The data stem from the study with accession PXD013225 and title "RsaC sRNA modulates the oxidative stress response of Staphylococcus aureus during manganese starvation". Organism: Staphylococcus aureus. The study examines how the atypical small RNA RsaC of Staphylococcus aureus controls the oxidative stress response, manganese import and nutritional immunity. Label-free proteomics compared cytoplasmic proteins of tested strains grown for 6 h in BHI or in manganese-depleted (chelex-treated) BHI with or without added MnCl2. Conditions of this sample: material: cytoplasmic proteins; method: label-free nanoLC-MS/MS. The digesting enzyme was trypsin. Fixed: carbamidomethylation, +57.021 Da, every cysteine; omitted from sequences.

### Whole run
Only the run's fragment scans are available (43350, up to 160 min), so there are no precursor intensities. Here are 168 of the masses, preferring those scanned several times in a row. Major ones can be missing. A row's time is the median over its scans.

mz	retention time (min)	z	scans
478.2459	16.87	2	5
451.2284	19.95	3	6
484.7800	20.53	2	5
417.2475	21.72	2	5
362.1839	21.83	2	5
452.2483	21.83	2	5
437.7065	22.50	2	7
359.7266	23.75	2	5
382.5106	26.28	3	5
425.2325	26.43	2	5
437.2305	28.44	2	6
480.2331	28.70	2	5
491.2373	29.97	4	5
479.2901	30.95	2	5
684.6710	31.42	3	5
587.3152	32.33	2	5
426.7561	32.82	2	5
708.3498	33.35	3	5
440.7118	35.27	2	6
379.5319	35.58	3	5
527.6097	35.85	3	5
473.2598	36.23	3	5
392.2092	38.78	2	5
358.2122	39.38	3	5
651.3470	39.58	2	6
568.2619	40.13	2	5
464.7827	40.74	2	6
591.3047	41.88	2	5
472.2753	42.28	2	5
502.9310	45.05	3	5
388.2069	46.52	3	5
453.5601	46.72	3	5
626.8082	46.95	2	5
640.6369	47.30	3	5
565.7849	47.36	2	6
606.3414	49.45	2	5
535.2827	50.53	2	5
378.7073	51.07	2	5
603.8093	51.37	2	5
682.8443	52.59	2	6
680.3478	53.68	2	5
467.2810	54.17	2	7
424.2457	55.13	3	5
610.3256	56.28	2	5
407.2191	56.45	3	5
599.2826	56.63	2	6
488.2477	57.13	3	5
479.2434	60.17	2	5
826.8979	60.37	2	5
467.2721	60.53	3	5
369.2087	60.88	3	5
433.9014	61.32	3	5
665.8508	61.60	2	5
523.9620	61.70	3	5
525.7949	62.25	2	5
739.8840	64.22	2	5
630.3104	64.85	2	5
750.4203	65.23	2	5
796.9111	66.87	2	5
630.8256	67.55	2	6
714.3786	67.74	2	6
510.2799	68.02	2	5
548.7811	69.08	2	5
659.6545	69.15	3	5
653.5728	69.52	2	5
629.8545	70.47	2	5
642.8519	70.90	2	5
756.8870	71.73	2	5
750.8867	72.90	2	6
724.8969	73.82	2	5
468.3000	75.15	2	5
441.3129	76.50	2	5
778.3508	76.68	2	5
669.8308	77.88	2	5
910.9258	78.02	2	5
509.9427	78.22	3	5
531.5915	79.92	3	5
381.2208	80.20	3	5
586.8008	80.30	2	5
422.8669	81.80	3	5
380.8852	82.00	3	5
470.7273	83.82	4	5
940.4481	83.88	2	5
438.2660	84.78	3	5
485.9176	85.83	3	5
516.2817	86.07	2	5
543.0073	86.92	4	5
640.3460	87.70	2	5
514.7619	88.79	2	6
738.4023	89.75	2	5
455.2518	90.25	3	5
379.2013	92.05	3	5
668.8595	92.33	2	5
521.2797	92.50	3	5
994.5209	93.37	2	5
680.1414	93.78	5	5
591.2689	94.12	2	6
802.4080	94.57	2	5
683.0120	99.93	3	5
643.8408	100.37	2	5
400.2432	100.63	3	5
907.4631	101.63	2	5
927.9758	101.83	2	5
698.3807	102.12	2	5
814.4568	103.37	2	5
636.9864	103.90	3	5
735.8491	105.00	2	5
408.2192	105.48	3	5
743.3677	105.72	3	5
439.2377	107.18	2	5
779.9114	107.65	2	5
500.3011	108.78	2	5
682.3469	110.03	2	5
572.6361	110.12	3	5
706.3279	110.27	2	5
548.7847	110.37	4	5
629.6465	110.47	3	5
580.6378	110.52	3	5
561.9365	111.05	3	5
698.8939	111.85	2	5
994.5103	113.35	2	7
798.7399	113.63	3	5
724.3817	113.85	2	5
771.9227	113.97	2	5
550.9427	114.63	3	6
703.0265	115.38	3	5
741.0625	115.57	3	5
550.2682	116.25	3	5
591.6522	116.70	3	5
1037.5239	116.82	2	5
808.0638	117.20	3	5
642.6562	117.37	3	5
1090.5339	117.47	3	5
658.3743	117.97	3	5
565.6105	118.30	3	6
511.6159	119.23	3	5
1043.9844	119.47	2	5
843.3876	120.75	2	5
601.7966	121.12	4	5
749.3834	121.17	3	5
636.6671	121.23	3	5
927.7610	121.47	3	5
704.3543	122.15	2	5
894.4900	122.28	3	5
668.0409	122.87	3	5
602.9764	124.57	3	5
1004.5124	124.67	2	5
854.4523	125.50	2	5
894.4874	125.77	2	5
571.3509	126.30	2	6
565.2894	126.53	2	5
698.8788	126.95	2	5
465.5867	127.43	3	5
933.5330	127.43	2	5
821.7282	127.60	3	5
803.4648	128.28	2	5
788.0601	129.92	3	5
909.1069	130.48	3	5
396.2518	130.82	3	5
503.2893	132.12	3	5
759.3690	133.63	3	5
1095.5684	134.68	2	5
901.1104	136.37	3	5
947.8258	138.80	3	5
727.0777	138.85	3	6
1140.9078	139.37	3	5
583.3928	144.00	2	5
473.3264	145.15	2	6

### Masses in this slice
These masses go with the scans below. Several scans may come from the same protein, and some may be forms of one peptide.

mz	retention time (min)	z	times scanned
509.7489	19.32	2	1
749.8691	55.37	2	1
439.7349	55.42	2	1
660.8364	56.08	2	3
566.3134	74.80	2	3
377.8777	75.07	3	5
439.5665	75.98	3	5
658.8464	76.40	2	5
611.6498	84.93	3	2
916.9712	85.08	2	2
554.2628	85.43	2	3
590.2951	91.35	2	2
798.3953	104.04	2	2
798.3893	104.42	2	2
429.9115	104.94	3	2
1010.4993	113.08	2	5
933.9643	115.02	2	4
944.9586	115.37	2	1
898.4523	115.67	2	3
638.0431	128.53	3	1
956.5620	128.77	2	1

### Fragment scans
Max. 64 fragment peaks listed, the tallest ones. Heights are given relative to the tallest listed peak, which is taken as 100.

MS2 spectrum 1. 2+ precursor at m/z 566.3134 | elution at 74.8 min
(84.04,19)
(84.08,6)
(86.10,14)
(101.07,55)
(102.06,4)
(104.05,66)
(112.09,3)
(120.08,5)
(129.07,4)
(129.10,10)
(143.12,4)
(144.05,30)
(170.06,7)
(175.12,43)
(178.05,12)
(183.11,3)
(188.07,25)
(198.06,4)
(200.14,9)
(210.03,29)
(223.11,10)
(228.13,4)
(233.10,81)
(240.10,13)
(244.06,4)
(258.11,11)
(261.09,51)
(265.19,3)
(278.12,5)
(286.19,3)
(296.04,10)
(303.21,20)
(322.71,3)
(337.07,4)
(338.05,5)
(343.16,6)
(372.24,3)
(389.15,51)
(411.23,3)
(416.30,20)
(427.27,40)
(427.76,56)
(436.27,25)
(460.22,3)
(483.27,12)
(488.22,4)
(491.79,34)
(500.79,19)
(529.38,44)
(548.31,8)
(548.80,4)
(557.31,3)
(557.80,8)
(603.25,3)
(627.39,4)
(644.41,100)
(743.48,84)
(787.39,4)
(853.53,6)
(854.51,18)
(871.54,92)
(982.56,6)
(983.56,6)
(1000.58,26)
Assignment: MEQVDLIKR
Reliability: 99%
Runners-up: -
Identified fragments:
175.12,y1
303.21,y2
416.30,y3
529.38,y4
265.19,y4²⁺
644.41,y5
322.71,y5²⁺
743.48,y6
372.24,y6²⁺
871.54,y7
436.27,y7²⁺
1000.58,y8
500.79,y8²⁺
261.09,b2
389.15,b3
488.22,b4
603.25,b5
286.19,y2-NH3
627.39,y5-NH3
853.53,y7-H2O
854.51,y7-NH3
427.27,y7-H2O²⁺
427.76,y7-NH3²⁺
982.56,y8-H2O
491.79,y8-H2O²⁺
233.10,a2
460.22,a4
557.31,p-H2O²⁺
557.80,p-NH3²⁺
200.14,internal QV-CO
228.13,internal QV
240.10,internal EQ-H2O
258.11,internal EQ
343.16,internal QVD
84.04,E-H2O immonium
84.08,K-NH3 immonium
86.10,L/I immonium
101.07,Q immonium
102.06,E immonium
104.05,M immonium
112.09,R-NH3 immonium
983.56,y8-H2O+i

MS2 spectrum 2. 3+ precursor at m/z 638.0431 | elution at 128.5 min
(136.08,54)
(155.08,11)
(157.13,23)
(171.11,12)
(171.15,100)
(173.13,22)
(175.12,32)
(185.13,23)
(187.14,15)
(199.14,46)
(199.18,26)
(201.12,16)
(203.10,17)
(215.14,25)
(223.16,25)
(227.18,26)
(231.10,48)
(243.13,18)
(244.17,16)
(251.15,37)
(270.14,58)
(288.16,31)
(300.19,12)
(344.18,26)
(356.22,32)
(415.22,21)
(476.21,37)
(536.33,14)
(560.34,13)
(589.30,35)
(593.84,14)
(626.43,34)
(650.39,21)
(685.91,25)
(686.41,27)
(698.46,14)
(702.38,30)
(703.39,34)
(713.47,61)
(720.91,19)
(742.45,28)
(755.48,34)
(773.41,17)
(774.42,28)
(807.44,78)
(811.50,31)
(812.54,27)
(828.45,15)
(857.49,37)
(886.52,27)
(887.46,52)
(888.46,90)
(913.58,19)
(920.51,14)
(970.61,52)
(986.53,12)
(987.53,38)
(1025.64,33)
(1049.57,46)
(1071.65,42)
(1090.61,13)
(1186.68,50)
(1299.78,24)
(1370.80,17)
Assignment: VVTELALDTGTVSPLLKR
Reliability: 99%
Runners-up: -
Identified fragments:
175.12,y1
626.43,y5
713.47,y6
812.54,y7
913.58,y8
970.61,y9
1071.65,y10
536.33,y10²⁺
1186.68,y11
593.84,y11²⁺
1299.78,y12
650.39,y12²⁺
1370.80,y13
685.91,y13²⁺
742.45,y14²⁺
857.49,y16²⁺
199.14,b2
300.19,b3
171.15,a2
270.14,internal TVS-H2O
288.16,internal TVS
344.18,internal TEL
415.22,internal TELA
686.41,y13²⁺+i

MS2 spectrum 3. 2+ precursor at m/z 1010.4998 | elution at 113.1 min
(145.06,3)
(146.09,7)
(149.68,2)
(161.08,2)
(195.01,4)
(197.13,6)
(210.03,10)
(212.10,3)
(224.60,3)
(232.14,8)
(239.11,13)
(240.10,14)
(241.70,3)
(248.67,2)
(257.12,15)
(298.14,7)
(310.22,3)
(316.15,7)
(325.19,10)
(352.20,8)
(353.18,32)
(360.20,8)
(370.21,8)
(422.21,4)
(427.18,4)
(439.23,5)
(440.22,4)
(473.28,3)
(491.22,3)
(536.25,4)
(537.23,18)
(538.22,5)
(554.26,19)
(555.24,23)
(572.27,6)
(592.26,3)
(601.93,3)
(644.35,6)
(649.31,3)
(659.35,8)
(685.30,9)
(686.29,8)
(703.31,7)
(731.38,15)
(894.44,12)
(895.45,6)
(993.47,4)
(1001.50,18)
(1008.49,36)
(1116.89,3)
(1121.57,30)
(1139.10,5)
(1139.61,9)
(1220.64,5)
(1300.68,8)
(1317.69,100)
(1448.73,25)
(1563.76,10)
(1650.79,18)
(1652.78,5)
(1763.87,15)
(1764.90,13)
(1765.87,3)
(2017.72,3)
Assignment: QQLSDMPVINYSGNIQGR
Reliability: 99%
Runners-up: -
Identified fragments:
232.14,y2
360.20,y3
473.28,y4
644.35,y6
731.38,y7
894.44,y8
1008.49,y9
1121.57,y10
1220.64,y11
1317.69,y12
659.35,y12²⁺
1448.73,y13
1563.76,y14
1650.79,y15
1763.87,y16
257.12,b2
370.21,b3
572.27,b5
703.31,b6
1300.68,y12-NH3
239.11,b2-H2O
240.10,b2-NH3
352.20,b3-H2O
353.18,b3-NH3
439.23,b4-H2O
440.22,b4-NH3
554.26,b5-H2O
555.24,b5-NH3
685.30,b6-H2O
686.29,b6-NH3
1001.50,p-H2O²⁺
197.13,internal PV
298.14,internal LSD-H2O
316.15,internal LSD

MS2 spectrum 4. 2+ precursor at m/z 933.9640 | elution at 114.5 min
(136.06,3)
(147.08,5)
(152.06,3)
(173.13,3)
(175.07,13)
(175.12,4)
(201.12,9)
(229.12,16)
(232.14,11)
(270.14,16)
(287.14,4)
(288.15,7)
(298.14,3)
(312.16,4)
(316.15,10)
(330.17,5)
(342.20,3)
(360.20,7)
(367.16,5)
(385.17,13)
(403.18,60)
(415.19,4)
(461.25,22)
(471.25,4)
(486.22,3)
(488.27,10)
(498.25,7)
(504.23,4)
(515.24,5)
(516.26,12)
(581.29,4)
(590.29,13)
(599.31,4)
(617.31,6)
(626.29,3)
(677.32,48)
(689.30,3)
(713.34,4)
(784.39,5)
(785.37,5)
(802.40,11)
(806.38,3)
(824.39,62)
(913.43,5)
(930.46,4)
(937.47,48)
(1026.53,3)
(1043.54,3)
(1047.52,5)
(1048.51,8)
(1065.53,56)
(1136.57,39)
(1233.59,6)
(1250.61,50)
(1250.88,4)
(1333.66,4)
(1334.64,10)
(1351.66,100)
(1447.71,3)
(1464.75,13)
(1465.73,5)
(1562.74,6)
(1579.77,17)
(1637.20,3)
Assignment: SSIDITNAQLFSETQGR
Reliability: 99%
Runners-up: -
Identified fragments:
175.12,y1
232.14,y2
360.20,y3
461.25,y4
590.29,y5
677.32,y6
824.39,y7
937.47,y8
1065.53,y9
1136.57,y10
1250.61,y11
1351.66,y12
1464.75,y13
1579.77,y14
175.07,b2
288.15,b3
403.18,b4
516.26,b5
617.31,b6
802.40,b8
930.46,b9
1043.54,b10
806.38,y7-H2O
1047.52,y9-H2O
1048.51,y9-NH3
1233.59,y11-NH3
1334.64,y12-NH3
1447.71,y13-NH3
1562.74,y14-NH3
270.14,b3-H2O
385.17,b4-H2O
498.25,b5-H2O
599.31,b6-H2O
713.34,b7-H2O
784.39,b8-H2O
785.37,b8-NH3
913.43,b9-NH3
147.08,a2
488.27,a5
173.13,internal SI-CO
201.12,internal SI
229.12,internal ID
287.14,internal TNA
298.14,internal SID-H2O
312.16,internal DIT-H2O
316.15,internal SID
330.17,internal DIT
342.20,internal IDI
415.19,internal TNAQ

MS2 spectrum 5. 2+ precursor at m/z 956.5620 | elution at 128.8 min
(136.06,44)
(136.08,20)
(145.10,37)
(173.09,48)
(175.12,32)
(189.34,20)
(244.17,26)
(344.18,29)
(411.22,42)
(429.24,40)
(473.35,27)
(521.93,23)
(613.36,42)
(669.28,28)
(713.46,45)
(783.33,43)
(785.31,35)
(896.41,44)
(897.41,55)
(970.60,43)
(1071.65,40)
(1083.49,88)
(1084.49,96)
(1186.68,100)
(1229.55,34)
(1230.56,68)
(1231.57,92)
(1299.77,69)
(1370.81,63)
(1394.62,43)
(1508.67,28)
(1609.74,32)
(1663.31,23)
The same neutral mass as scan 2, at another charge and at about the same time. Shared peaks include that scan's y1, y6, y9, y10, y11, y12 and y13.
Assignment: VVTELALDTGTVSPLLKR
Reliability: 90%
Runners-up: -
Identified fragments:
175.12,y1
713.46,y6
970.60,y9
1071.65,y10
1186.68,y11
1299.77,y12
1370.81,y13
429.24,b4
613.36,b6
411.22,b4-H2O
344.18,internal TEL

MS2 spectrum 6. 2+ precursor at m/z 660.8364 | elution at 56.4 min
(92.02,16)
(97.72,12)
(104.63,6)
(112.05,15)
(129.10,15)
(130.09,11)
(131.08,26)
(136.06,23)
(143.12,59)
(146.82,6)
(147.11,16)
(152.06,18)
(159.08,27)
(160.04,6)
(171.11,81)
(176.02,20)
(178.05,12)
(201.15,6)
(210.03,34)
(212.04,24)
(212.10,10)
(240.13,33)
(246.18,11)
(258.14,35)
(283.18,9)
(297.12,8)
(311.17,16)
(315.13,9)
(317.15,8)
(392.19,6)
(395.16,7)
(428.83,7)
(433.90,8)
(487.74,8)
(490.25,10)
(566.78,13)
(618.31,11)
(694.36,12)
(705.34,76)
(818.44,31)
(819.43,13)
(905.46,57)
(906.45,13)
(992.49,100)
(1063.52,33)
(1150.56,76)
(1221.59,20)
Assignment: VASASSLSQDEVK
Reliability: 99%
Runners-up: -
Identified fragments:
147.11,y1
246.18,y2
490.25,y4
618.31,y5
705.34,y6
818.44,y7
905.46,y8
992.49,y9
1063.52,y10
1150.56,y11
1221.59,y12
171.11,b2
258.14,b3
129.10,y1-H2O
130.09,y1-NH3
487.74,y9-H2O²⁺
566.78,y11-H2O²⁺
240.13,b3-H2O
311.17,b4-H2O
143.12,a2
131.08,internal AS-CO
159.08,internal AS
317.15,internal ASAS

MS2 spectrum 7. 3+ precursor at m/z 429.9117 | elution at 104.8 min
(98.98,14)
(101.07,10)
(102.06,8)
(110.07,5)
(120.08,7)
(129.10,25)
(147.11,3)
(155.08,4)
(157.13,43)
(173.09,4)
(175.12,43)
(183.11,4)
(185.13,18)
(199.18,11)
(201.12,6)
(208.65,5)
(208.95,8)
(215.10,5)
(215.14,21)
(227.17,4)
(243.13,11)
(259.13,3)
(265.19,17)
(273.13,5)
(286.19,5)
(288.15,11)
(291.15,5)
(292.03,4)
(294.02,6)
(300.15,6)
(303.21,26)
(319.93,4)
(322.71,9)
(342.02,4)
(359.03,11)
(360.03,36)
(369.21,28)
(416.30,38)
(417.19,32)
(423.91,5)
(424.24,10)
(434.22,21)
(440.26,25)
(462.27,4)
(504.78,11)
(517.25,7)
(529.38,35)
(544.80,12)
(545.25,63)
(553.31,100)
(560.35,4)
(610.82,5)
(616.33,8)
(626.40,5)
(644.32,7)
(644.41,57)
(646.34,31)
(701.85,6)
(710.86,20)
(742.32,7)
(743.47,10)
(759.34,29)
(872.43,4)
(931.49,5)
Relative to scan 1, this peptide measures about 156.10 Da heavier. Shared peaks include that scan's y1, y2, y3, y4, y4²⁺, y5, y5²⁺ and y6. Moved by the same mass: that scan's b2 to 417.19 (b3 here), b3 to 545.25 (b4 here), b4 to 644.32 (b5 here), b5 to 759.34 (b6 here).
Assignment: RMEQVDLIKR
Reliability: 99%
Runners-up: -
Identified fragments:
175.12,y1
303.21,y2
416.30,y3
208.65,y3²⁺
529.38,y4
265.19,y4²⁺
644.41,y5
322.71,y5²⁺
743.47,y6
288.15,b2
417.19,b3
545.25,b4
273.13,b4²⁺
644.32,b5
759.34,b6
872.43,b7
286.19,y2-NH3
626.40,y5-H2O
742.32,b6-NH3
517.25,a4
616.33,a5
423.91,p-H2O³⁺
424.24,p-NH3³⁺
199.18,internal LI-CO
215.10,internal VD
227.17,internal LI
101.07,Q immonium
102.06,E immonium

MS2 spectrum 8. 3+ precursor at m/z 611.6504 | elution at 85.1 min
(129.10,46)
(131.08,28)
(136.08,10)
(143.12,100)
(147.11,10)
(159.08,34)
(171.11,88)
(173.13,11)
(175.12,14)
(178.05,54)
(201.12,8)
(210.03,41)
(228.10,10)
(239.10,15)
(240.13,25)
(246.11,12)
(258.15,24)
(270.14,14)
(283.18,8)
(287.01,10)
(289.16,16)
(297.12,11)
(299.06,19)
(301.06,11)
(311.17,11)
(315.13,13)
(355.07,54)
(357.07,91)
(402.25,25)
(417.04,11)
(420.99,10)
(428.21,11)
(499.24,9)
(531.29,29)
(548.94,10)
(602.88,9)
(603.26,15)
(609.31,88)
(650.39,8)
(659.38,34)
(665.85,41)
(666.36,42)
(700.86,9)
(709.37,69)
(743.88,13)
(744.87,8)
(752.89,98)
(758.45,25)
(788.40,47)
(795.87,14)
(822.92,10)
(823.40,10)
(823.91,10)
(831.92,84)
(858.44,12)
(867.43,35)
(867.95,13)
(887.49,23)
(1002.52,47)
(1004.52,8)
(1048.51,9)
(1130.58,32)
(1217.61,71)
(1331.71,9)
Relative to scan 6, the neutral mass is about 512.27 Da heavier. Shared peaks include scan 6's b2 and b3. Moved by the same mass: that scan's y1 to 659.38 (y5 here), y2 to 758.45 (y6 here), y4 to 1002.52 (y8 here), y5 to 1130.58 (y9 here), y6 to 1217.61 (y10 here).
Assignment: VASASSLSQDEVKELNR
Reliability: 99%
Runners-up: -
Identified fragments:
175.12,y1
289.16,y2
402.25,y3
531.29,y4
659.38,y5
758.45,y6
887.49,y7
1002.52,y8
1130.58,y9
1217.61,y10
609.31,y10²⁺
665.85,y11²⁺
709.37,y12²⁺
752.89,y13²⁺
788.40,y14²⁺
831.92,y15²⁺
867.43,y16²⁺
171.11,b2
258.15,b3
700.86,y12-NH3²⁺
743.88,y13-H2O²⁺
822.92,y15-H2O²⁺
858.44,y16-H2O²⁺
240.13,b3-H2O
311.17,b4-H2O
143.12,a2
131.08,internal AS-CO
159.08,internal AS
173.13,internal SL-CO
201.12,internal SL
228.10,internal SAS-H2O
246.11,internal SAS
666.36,y11²⁺+i

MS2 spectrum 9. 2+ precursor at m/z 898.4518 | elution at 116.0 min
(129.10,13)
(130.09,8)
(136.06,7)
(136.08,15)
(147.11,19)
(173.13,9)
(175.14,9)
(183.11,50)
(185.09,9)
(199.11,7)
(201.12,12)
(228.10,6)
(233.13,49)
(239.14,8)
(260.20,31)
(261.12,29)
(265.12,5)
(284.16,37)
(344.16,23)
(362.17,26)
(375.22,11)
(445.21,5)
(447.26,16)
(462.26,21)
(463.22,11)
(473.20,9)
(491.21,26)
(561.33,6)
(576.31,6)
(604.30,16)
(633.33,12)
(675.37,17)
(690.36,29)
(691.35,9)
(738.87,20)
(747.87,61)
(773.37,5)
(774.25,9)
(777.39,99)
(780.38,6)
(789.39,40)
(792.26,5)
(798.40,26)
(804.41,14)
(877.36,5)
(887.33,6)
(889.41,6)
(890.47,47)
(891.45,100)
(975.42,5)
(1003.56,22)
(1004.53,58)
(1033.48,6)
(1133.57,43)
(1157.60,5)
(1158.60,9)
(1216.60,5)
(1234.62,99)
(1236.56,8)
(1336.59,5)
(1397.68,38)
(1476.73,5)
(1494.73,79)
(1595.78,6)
Assignment: VTTPYTEISENVSDIK
Reliability: 99%
Runners-up: -
Identified fragments:
147.11,y1
260.20,y2
375.22,y3
462.26,y4
561.33,y5
675.37,y6
804.41,y7
891.45,y8
1004.53,y9
1133.57,y10
1234.62,y11
1397.68,y12
1494.73,y13
747.87,y13²⁺
1595.78,y14
798.40,y14²⁺
201.12,b2
129.10,y1-H2O
130.09,y1-NH3
1216.60,y11-H2O
1476.73,y13-H2O
738.87,y13-H2O²⁺
789.39,y14-H2O²⁺
183.11,b2-H2O
284.16,b3-H2O
173.13,a2
199.11,internal TP
233.13,internal PY-CO
261.12,internal PY
265.12,internal YT
344.16,internal TPY-H2O
362.17,internal TPY
463.22,internal TTPY
491.21,internal PYTE
604.30,internal PYTEI
136.08,Y immonium

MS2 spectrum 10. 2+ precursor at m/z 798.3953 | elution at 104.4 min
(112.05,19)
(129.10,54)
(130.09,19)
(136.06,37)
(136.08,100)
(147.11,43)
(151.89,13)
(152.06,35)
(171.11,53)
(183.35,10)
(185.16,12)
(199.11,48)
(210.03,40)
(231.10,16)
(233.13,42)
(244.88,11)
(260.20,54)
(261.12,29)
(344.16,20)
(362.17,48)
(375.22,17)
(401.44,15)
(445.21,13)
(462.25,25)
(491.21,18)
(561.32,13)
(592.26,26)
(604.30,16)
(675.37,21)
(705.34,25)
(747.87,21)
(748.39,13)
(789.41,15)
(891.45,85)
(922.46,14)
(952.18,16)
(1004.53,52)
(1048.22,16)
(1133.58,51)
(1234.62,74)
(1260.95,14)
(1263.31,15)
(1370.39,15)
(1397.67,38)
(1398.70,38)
Against scan 9, the neutral mass is about 200.11 Da lighter. Recurring here: scan 9's y5, y6, y8, y9, y10, y11, y12 and y13²⁺.
Assignment: TPYTEISENVSDIK
Reliability: 99%
Runners-up: -
Identified fragments:
147.11,y1
260.20,y2
375.22,y3
462.25,y4
561.32,y5
675.37,y6
891.45,y8
1004.53,y9
1133.58,y10
1234.62,y11
1397.67,y12
747.87,y13²⁺
199.11,b2
362.17,b3
592.26,b5
705.34,b6
129.10,y1-H2O
130.09,y1-NH3
344.16,b3-H2O
445.21,b4-H2O
171.11,a2
231.10,internal TE
233.13,internal PY-CO
261.12,internal PY
491.21,internal PYTE
604.30,internal PYTEI
136.08,Y immonium

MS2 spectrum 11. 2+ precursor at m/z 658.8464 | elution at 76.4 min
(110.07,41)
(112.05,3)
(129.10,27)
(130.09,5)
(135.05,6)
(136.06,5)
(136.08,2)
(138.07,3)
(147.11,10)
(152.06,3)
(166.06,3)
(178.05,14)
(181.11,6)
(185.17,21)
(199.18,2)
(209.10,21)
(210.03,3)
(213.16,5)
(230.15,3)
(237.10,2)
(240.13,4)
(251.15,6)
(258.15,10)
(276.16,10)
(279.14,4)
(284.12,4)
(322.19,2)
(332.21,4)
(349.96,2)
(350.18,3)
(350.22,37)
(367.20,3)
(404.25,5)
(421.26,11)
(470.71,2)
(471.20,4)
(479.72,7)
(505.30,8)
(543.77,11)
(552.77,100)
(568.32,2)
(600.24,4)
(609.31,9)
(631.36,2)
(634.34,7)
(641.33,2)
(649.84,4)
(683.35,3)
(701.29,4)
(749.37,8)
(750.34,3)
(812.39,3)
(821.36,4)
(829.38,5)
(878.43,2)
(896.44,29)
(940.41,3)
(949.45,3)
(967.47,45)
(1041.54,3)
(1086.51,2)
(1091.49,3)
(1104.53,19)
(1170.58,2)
Assignment: VIHAFDETKEK
Reliability: 99%
Runners-up: -
Identified fragments:
147.11,y1
276.16,y2
404.25,y3
505.30,y4
634.34,y5
749.37,y6
896.44,y7
967.47,y8
1104.53,y9
552.77,y9²⁺
609.31,y10²⁺
213.16,b2
350.22,b3
421.26,b4
568.32,b5
683.35,b6
812.39,b7
1041.54,b9
1170.58,b10
129.10,y1-H2O
130.09,y1-NH3
258.15,y2-H2O
878.43,y7-H2O
1086.51,y9-H2O
543.77,y9-H2O²⁺
332.21,b3-H2O
185.17,a2
649.84,p-H2O²⁺
181.11,internal HA-CO
209.10,internal HA
230.15,internal TK
251.15,internal IH
322.19,internal IHA
471.20,internal HAFD
110.07,H immonium

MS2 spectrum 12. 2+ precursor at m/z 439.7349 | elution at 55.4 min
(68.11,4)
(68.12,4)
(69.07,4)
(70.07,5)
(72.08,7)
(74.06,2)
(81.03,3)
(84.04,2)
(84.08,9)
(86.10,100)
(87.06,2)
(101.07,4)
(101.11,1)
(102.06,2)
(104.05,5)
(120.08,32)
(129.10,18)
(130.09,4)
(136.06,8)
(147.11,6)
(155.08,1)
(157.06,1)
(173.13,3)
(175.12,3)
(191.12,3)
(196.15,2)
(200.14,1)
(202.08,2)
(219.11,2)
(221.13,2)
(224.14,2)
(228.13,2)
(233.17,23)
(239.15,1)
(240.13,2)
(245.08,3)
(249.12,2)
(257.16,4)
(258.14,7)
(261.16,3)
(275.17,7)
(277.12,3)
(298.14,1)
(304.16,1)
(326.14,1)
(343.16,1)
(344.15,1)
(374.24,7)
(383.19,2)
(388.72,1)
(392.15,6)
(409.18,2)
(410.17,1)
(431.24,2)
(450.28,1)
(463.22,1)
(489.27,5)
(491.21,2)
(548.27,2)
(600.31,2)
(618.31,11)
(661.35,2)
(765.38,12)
Assignment: IFEDVQK
Reliability: 99%
Runners-up: -
Identified fragments:
147.11,y1
275.17,y2
374.24,y3
489.27,y4
618.31,y5
765.38,y6
383.19,y6²⁺
261.16,b2
129.10,y1-H2O
130.09,y1-NH3
257.16,y2-H2O
258.14,y2-NH3
600.31,y5-H2O
233.17,a2
200.14,internal VQ-CO
228.13,internal VQ
245.08,internal ED
249.12,internal FE-CO
277.12,internal FE
326.14,internal EDV-H2O
343.16,internal DVQ
344.15,internal EDV
392.15,internal FED
491.21,internal FEDV
72.08,V immonium
84.04,E-H2O immonium
84.08,K-NH3 immonium
86.10,L/I immonium
101.07,Q immonium
101.11,K immonium
102.06,E immonium
120.08,F immonium

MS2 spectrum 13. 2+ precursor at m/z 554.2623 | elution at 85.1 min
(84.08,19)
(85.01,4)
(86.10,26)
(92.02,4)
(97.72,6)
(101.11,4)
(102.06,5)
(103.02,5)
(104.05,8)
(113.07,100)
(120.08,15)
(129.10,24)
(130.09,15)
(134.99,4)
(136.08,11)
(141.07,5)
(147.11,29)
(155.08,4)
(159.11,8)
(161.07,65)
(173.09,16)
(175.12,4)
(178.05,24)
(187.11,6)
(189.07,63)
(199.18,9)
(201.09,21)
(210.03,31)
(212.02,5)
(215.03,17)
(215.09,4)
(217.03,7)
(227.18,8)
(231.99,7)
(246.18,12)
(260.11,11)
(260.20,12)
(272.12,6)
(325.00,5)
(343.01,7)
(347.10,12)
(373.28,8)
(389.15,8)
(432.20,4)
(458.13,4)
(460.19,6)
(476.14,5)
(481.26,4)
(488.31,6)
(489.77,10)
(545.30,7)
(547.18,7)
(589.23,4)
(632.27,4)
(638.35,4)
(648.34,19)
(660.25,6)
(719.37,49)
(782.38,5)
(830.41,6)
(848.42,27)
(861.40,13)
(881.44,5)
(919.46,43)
Assignment: GMAEACDILK
Reliability: 99%
Runners-up: -
Identified fragments:
147.11,y1
260.20,y2
373.28,y3
488.31,y4
648.34,y5
719.37,y6
848.42,y7
919.46,y8
189.07,b2
260.11,b3
389.15,b4
460.19,b5
129.10,y1-H2O
130.09,y1-NH3
830.41,y7-H2O
161.07,a2
173.09,internal AE-CO
199.18,internal IL-CO
201.09,internal AE
227.18,internal IL
272.12,internal AEA
347.10,internal ACD
476.14,internal EACD
84.08,K-NH3 immonium
86.10,L/I immonium
101.11,K immonium
102.06,E immonium
104.05,M immonium

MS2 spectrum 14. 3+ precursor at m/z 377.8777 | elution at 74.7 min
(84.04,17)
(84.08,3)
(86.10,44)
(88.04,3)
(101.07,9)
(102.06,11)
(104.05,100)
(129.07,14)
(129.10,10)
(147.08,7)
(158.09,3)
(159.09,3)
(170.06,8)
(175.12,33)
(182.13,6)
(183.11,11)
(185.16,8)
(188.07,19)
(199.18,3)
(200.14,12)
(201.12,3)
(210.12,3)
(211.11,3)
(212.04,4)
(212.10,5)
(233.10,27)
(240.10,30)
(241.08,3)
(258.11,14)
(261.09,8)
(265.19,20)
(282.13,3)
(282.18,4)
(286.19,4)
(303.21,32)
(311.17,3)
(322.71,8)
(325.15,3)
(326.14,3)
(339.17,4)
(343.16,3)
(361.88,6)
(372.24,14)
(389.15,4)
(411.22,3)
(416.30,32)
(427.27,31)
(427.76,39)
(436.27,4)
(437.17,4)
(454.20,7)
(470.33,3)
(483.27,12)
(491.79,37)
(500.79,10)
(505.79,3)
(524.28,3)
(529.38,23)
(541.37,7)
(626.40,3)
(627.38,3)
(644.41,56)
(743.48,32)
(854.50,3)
Same neutral mass as scan 1, at another charge and at about the same time. The peaks in common include scan 1's y4, y4²⁺, y5, y5²⁺, y6, y6²⁺, y7²⁺ and y8²⁺.
Assignment: MEQVDLIKR
Reliability: 99%
Runners-up: -
Identified fragments:
175.12,y1
303.21,y2
416.30,y3
529.38,y4
265.19,y4²⁺
644.41,y5
322.71,y5²⁺
743.48,y6
372.24,y6²⁺
436.27,y7²⁺
500.79,y8²⁺
261.09,b2
389.15,b3
158.09,y1-NH3
286.19,y2-NH3
200.14,y3-NH3²⁺
626.40,y5-H2O
627.38,y5-NH3
854.50,y7-NH3
427.27,y7-H2O²⁺
427.76,y7-NH3²⁺
491.79,y8-H2O²⁺
233.10,a2
240.10,internal EQ-H2O
258.11,internal EQ
343.16,internal QVD
84.04,E-H2O immonium
84.08,K-NH3 immonium
86.10,L/I immonium
88.04,D immonium
101.07,Q immonium
102.06,E immonium
104.05,M immonium

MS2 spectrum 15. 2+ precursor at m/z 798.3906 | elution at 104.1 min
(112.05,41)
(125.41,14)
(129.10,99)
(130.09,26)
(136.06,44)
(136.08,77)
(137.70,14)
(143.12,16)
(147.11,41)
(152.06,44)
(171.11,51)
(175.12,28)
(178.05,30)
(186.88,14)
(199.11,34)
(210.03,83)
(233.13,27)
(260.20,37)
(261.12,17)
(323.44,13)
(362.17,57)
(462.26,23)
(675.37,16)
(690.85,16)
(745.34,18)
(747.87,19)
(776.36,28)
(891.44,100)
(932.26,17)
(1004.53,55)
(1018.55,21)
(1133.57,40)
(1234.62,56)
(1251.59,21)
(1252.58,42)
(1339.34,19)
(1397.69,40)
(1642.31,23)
Same precursor as scan 10 and at about the same time. Shared peaks include that scan's y4, y6, y8, y9, y10, y11, y12 and y13²⁺.
Assignment: TPYTEISENVSDIK
Reliability: 99%
Runners-up: -
Identified fragments:
147.11,y1
260.20,y2
462.26,y4
675.37,y6
891.44,y8
1004.53,y9
1133.57,y10
1234.62,y11
1397.69,y12
747.87,y13²⁺
199.11,b2
362.17,b3
129.10,y1-H2O
130.09,y1-NH3
171.11,a2
233.13,internal PY-CO
261.12,internal PY
136.08,Y immonium

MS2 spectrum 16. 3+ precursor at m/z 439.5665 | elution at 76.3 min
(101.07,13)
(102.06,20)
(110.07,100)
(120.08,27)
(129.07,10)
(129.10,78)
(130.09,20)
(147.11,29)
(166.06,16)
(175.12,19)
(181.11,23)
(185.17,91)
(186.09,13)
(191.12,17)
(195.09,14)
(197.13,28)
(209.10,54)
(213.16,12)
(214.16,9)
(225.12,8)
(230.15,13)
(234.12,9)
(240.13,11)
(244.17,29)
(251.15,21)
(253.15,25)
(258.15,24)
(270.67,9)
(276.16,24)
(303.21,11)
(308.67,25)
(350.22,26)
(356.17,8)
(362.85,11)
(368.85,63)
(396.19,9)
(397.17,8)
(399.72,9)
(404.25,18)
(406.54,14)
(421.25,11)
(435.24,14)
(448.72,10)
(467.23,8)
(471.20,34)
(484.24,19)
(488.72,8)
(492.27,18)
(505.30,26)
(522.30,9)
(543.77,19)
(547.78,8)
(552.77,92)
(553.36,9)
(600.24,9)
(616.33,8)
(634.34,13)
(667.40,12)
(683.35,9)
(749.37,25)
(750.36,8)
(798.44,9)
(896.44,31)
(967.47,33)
Same neutral mass as scan 11, at another charge and at about the same time. Recurring here: that scan's y2, y3, y4, y5, y6, y7, y8 and y9²⁺.
Assignment: VIHAFDETKEK
Reliability: 99%
Runners-up: -
Identified fragments:
147.11,y1
276.16,y2
404.25,y3
505.30,y4
253.15,y4²⁺
634.34,y5
749.37,y6
896.44,y7
448.72,y7²⁺
967.47,y8
484.24,y8²⁺
552.77,y9²⁺
368.85,y9³⁺
406.54,y10³⁺
213.16,b2
350.22,b3
421.25,b4
683.35,b6
129.10,y1-H2O
130.09,y1-NH3
258.15,y2-H2O
616.33,y5-H2O
308.67,y5-H2O²⁺
543.77,y9-H2O²⁺
185.17,a2
181.11,internal HA-CO
209.10,internal HA
230.15,internal TK
251.15,internal IH
356.17,internal HAF
471.20,internal HAFD
102.06,E immonium
110.07,H immonium
120.08,F immonium

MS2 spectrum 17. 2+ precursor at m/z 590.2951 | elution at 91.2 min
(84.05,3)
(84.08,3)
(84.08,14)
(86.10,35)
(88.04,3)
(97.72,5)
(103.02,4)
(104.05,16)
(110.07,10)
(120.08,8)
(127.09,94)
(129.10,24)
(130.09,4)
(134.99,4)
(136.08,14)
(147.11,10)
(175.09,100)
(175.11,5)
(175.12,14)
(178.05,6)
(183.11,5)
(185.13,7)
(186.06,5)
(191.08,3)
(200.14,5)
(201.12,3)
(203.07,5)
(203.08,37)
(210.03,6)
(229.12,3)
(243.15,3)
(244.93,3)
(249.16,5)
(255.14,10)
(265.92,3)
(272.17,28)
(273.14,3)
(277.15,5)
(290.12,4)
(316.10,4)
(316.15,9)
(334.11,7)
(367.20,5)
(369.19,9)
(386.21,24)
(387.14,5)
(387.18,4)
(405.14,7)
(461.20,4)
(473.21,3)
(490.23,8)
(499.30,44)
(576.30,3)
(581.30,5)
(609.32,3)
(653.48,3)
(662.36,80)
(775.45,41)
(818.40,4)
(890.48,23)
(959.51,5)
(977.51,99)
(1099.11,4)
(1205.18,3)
Assignment: AMSDLYLNPR
Reliability: 99%
Runners-up: -
Identified fragments:
175.12,y1
272.17,y2
386.21,y3
499.30,y4
662.36,y5
775.45,y6
890.48,y7
977.51,y8
203.08,b2
290.12,b3
405.14,b4
255.14,y2-NH3
369.19,y3-NH3
387.14,b4-H2O
175.09,a2
201.12,internal DL-CO
203.07,internal SD
229.12,internal DL
249.16,internal LY-CO
277.15,internal LY
316.10,internal MSD-H2O
316.15,internal SDL
334.11,internal MSD
86.10,L/I immonium
88.04,D immonium
104.05,M immonium
136.08,Y immonium

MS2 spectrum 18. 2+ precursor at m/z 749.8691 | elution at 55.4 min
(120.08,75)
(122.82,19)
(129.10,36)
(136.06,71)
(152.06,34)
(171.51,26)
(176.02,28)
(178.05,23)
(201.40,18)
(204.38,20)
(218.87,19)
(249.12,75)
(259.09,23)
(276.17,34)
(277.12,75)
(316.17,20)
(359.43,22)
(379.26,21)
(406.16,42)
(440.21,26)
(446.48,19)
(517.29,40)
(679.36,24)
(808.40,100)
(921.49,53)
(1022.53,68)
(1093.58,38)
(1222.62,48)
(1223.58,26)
Assignment: FEEATIETDKTSK
Reliability: 99%
Runners-up: -
Identified fragments:
679.36,y6
808.40,y7
921.49,y8
1022.53,y9
1093.58,y10
1222.62,y11
277.12,b2
406.16,b3
129.10,y1-H2O
249.12,a2
259.09,internal EE
120.08,F immonium

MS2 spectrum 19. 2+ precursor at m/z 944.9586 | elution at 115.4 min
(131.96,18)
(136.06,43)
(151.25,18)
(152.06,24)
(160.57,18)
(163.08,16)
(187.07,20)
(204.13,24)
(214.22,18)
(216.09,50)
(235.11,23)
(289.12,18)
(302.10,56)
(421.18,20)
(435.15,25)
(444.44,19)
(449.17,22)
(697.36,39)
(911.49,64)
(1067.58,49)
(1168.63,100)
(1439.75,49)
Assignment: unidentified

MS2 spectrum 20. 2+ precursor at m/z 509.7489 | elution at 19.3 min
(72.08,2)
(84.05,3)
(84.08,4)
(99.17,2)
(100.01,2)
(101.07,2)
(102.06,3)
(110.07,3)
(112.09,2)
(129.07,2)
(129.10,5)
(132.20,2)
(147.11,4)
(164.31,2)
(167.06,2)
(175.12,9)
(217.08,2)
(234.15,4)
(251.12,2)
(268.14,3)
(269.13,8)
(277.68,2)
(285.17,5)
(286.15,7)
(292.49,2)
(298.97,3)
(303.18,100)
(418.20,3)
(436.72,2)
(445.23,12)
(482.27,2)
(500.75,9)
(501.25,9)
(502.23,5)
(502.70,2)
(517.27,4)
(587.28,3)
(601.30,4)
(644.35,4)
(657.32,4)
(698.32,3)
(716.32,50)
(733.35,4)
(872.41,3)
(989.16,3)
Assignment: ERSEVDQR
Reliability: 99%
Runners-up: -
Identified fragments:
175.12,y1
303.18,y2
418.20,y3
517.27,y4
733.35,y6
445.23,y7²⁺
286.15,b2
502.23,b4
601.30,b5
716.32,b6
285.17,y2-H2O
436.72,y7-NH3²⁺
268.14,b2-H2O
269.13,b2-NH3
698.32,b6-H2O
102.06,a1
500.75,p-H2O²⁺
217.08,internal SE
72.08,V immonium
84.05,E-H2O immonium
101.07,Q immonium
112.09,R-NH3 immonium
501.25,p-H2O²⁺+i

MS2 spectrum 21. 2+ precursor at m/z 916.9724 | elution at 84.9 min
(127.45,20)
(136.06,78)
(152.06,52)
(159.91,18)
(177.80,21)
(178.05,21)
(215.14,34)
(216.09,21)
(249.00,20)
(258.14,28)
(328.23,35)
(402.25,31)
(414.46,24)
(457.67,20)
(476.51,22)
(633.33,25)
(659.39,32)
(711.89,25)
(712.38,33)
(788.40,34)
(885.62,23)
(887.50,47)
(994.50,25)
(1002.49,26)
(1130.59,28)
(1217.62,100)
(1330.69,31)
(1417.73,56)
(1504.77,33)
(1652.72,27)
The same neutral mass as scan 8, in a different charge state and at about the same time. Recurring here: scan 8's b3, y3, y5, y7, y9, y10 and y14²⁺.
Assignment: VASASSLSQDEVKELNR
Reliability: 99%
Runners-up: -
Identified fragments:
402.25,y3
659.39,y5
887.50,y7
1130.59,y9
1217.62,y10
1330.69,y11
1417.73,y12
1504.77,y13
788.40,y14²⁺
258.14,b3

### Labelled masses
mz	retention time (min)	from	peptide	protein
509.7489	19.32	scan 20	ERSEVDQR	mgrA
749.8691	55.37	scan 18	FEEATIETDKTSK	DNA repair exonuclease (A0A6A9GUF9)
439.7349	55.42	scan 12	IFEDVQK	DNA repair exonuclease (A0A6A9GUF9)
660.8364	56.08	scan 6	VASASSLSQDEVK	mgrA
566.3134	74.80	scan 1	MEQVDLIKR	mgrA
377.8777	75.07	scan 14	MEQVDLIKR	mgrA
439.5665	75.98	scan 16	VIHAFDETKEK	mgrA
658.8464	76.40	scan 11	VIHAFDETKEK	mgrA
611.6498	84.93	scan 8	VASASSLSQDEVKELNR	mgrA
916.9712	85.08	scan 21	VASASSLSQDEVKELNR	mgrA
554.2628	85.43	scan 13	GMAEACDILK	purL
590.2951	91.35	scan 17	AMSDLYLNPR	DNA repair exonuclease (A0A6A9GUF9)
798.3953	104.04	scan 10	TPYTEISENVSDIK	purL
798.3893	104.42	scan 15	TPYTEISENVSDIK	purL
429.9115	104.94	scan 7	RMEQVDLIKR	mgrA
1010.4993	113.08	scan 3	QQLSDMPVINYSGNIQGR	DNA repair exonuclease (A0A6A9GUF9)
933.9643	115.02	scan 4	SSIDITNAQLFSETQGR	purL
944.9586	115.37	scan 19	unknown	-
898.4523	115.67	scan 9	VTTPYTEISENVSDIK	purL
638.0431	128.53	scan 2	VVTELALDTGTVSPLLKR	mgrA
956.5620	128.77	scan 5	VVTELALDTGTVSPLLKR	mgrA

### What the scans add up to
- Scans 1, 2, 5, 6, 7, 8, 11, 14, 16, 20 and 21: 7 peptides of HTH-type transcriptional regulator MgrA (mgrA, P0C1S0). These scans cover residues 58-92, 116-132 and 137-147 of its 147 residues.
- Scans 3, 12, 17 and 18: 4 peptides of DNA repair exonuclease (GAY51_05560, A0A6A9GUF9). These scans cover residues 26-32, 201-218, 250-262 and 354-363 of its 398 residues.
- Scans 4, 9, 10, 13 and 15: 4 peptides of Phosphoribosylformylglycinamidine synthase subunit PurL (purL, P65900). These scans cover residues 517-526, 653-669 and 699-714 of its 729 residues.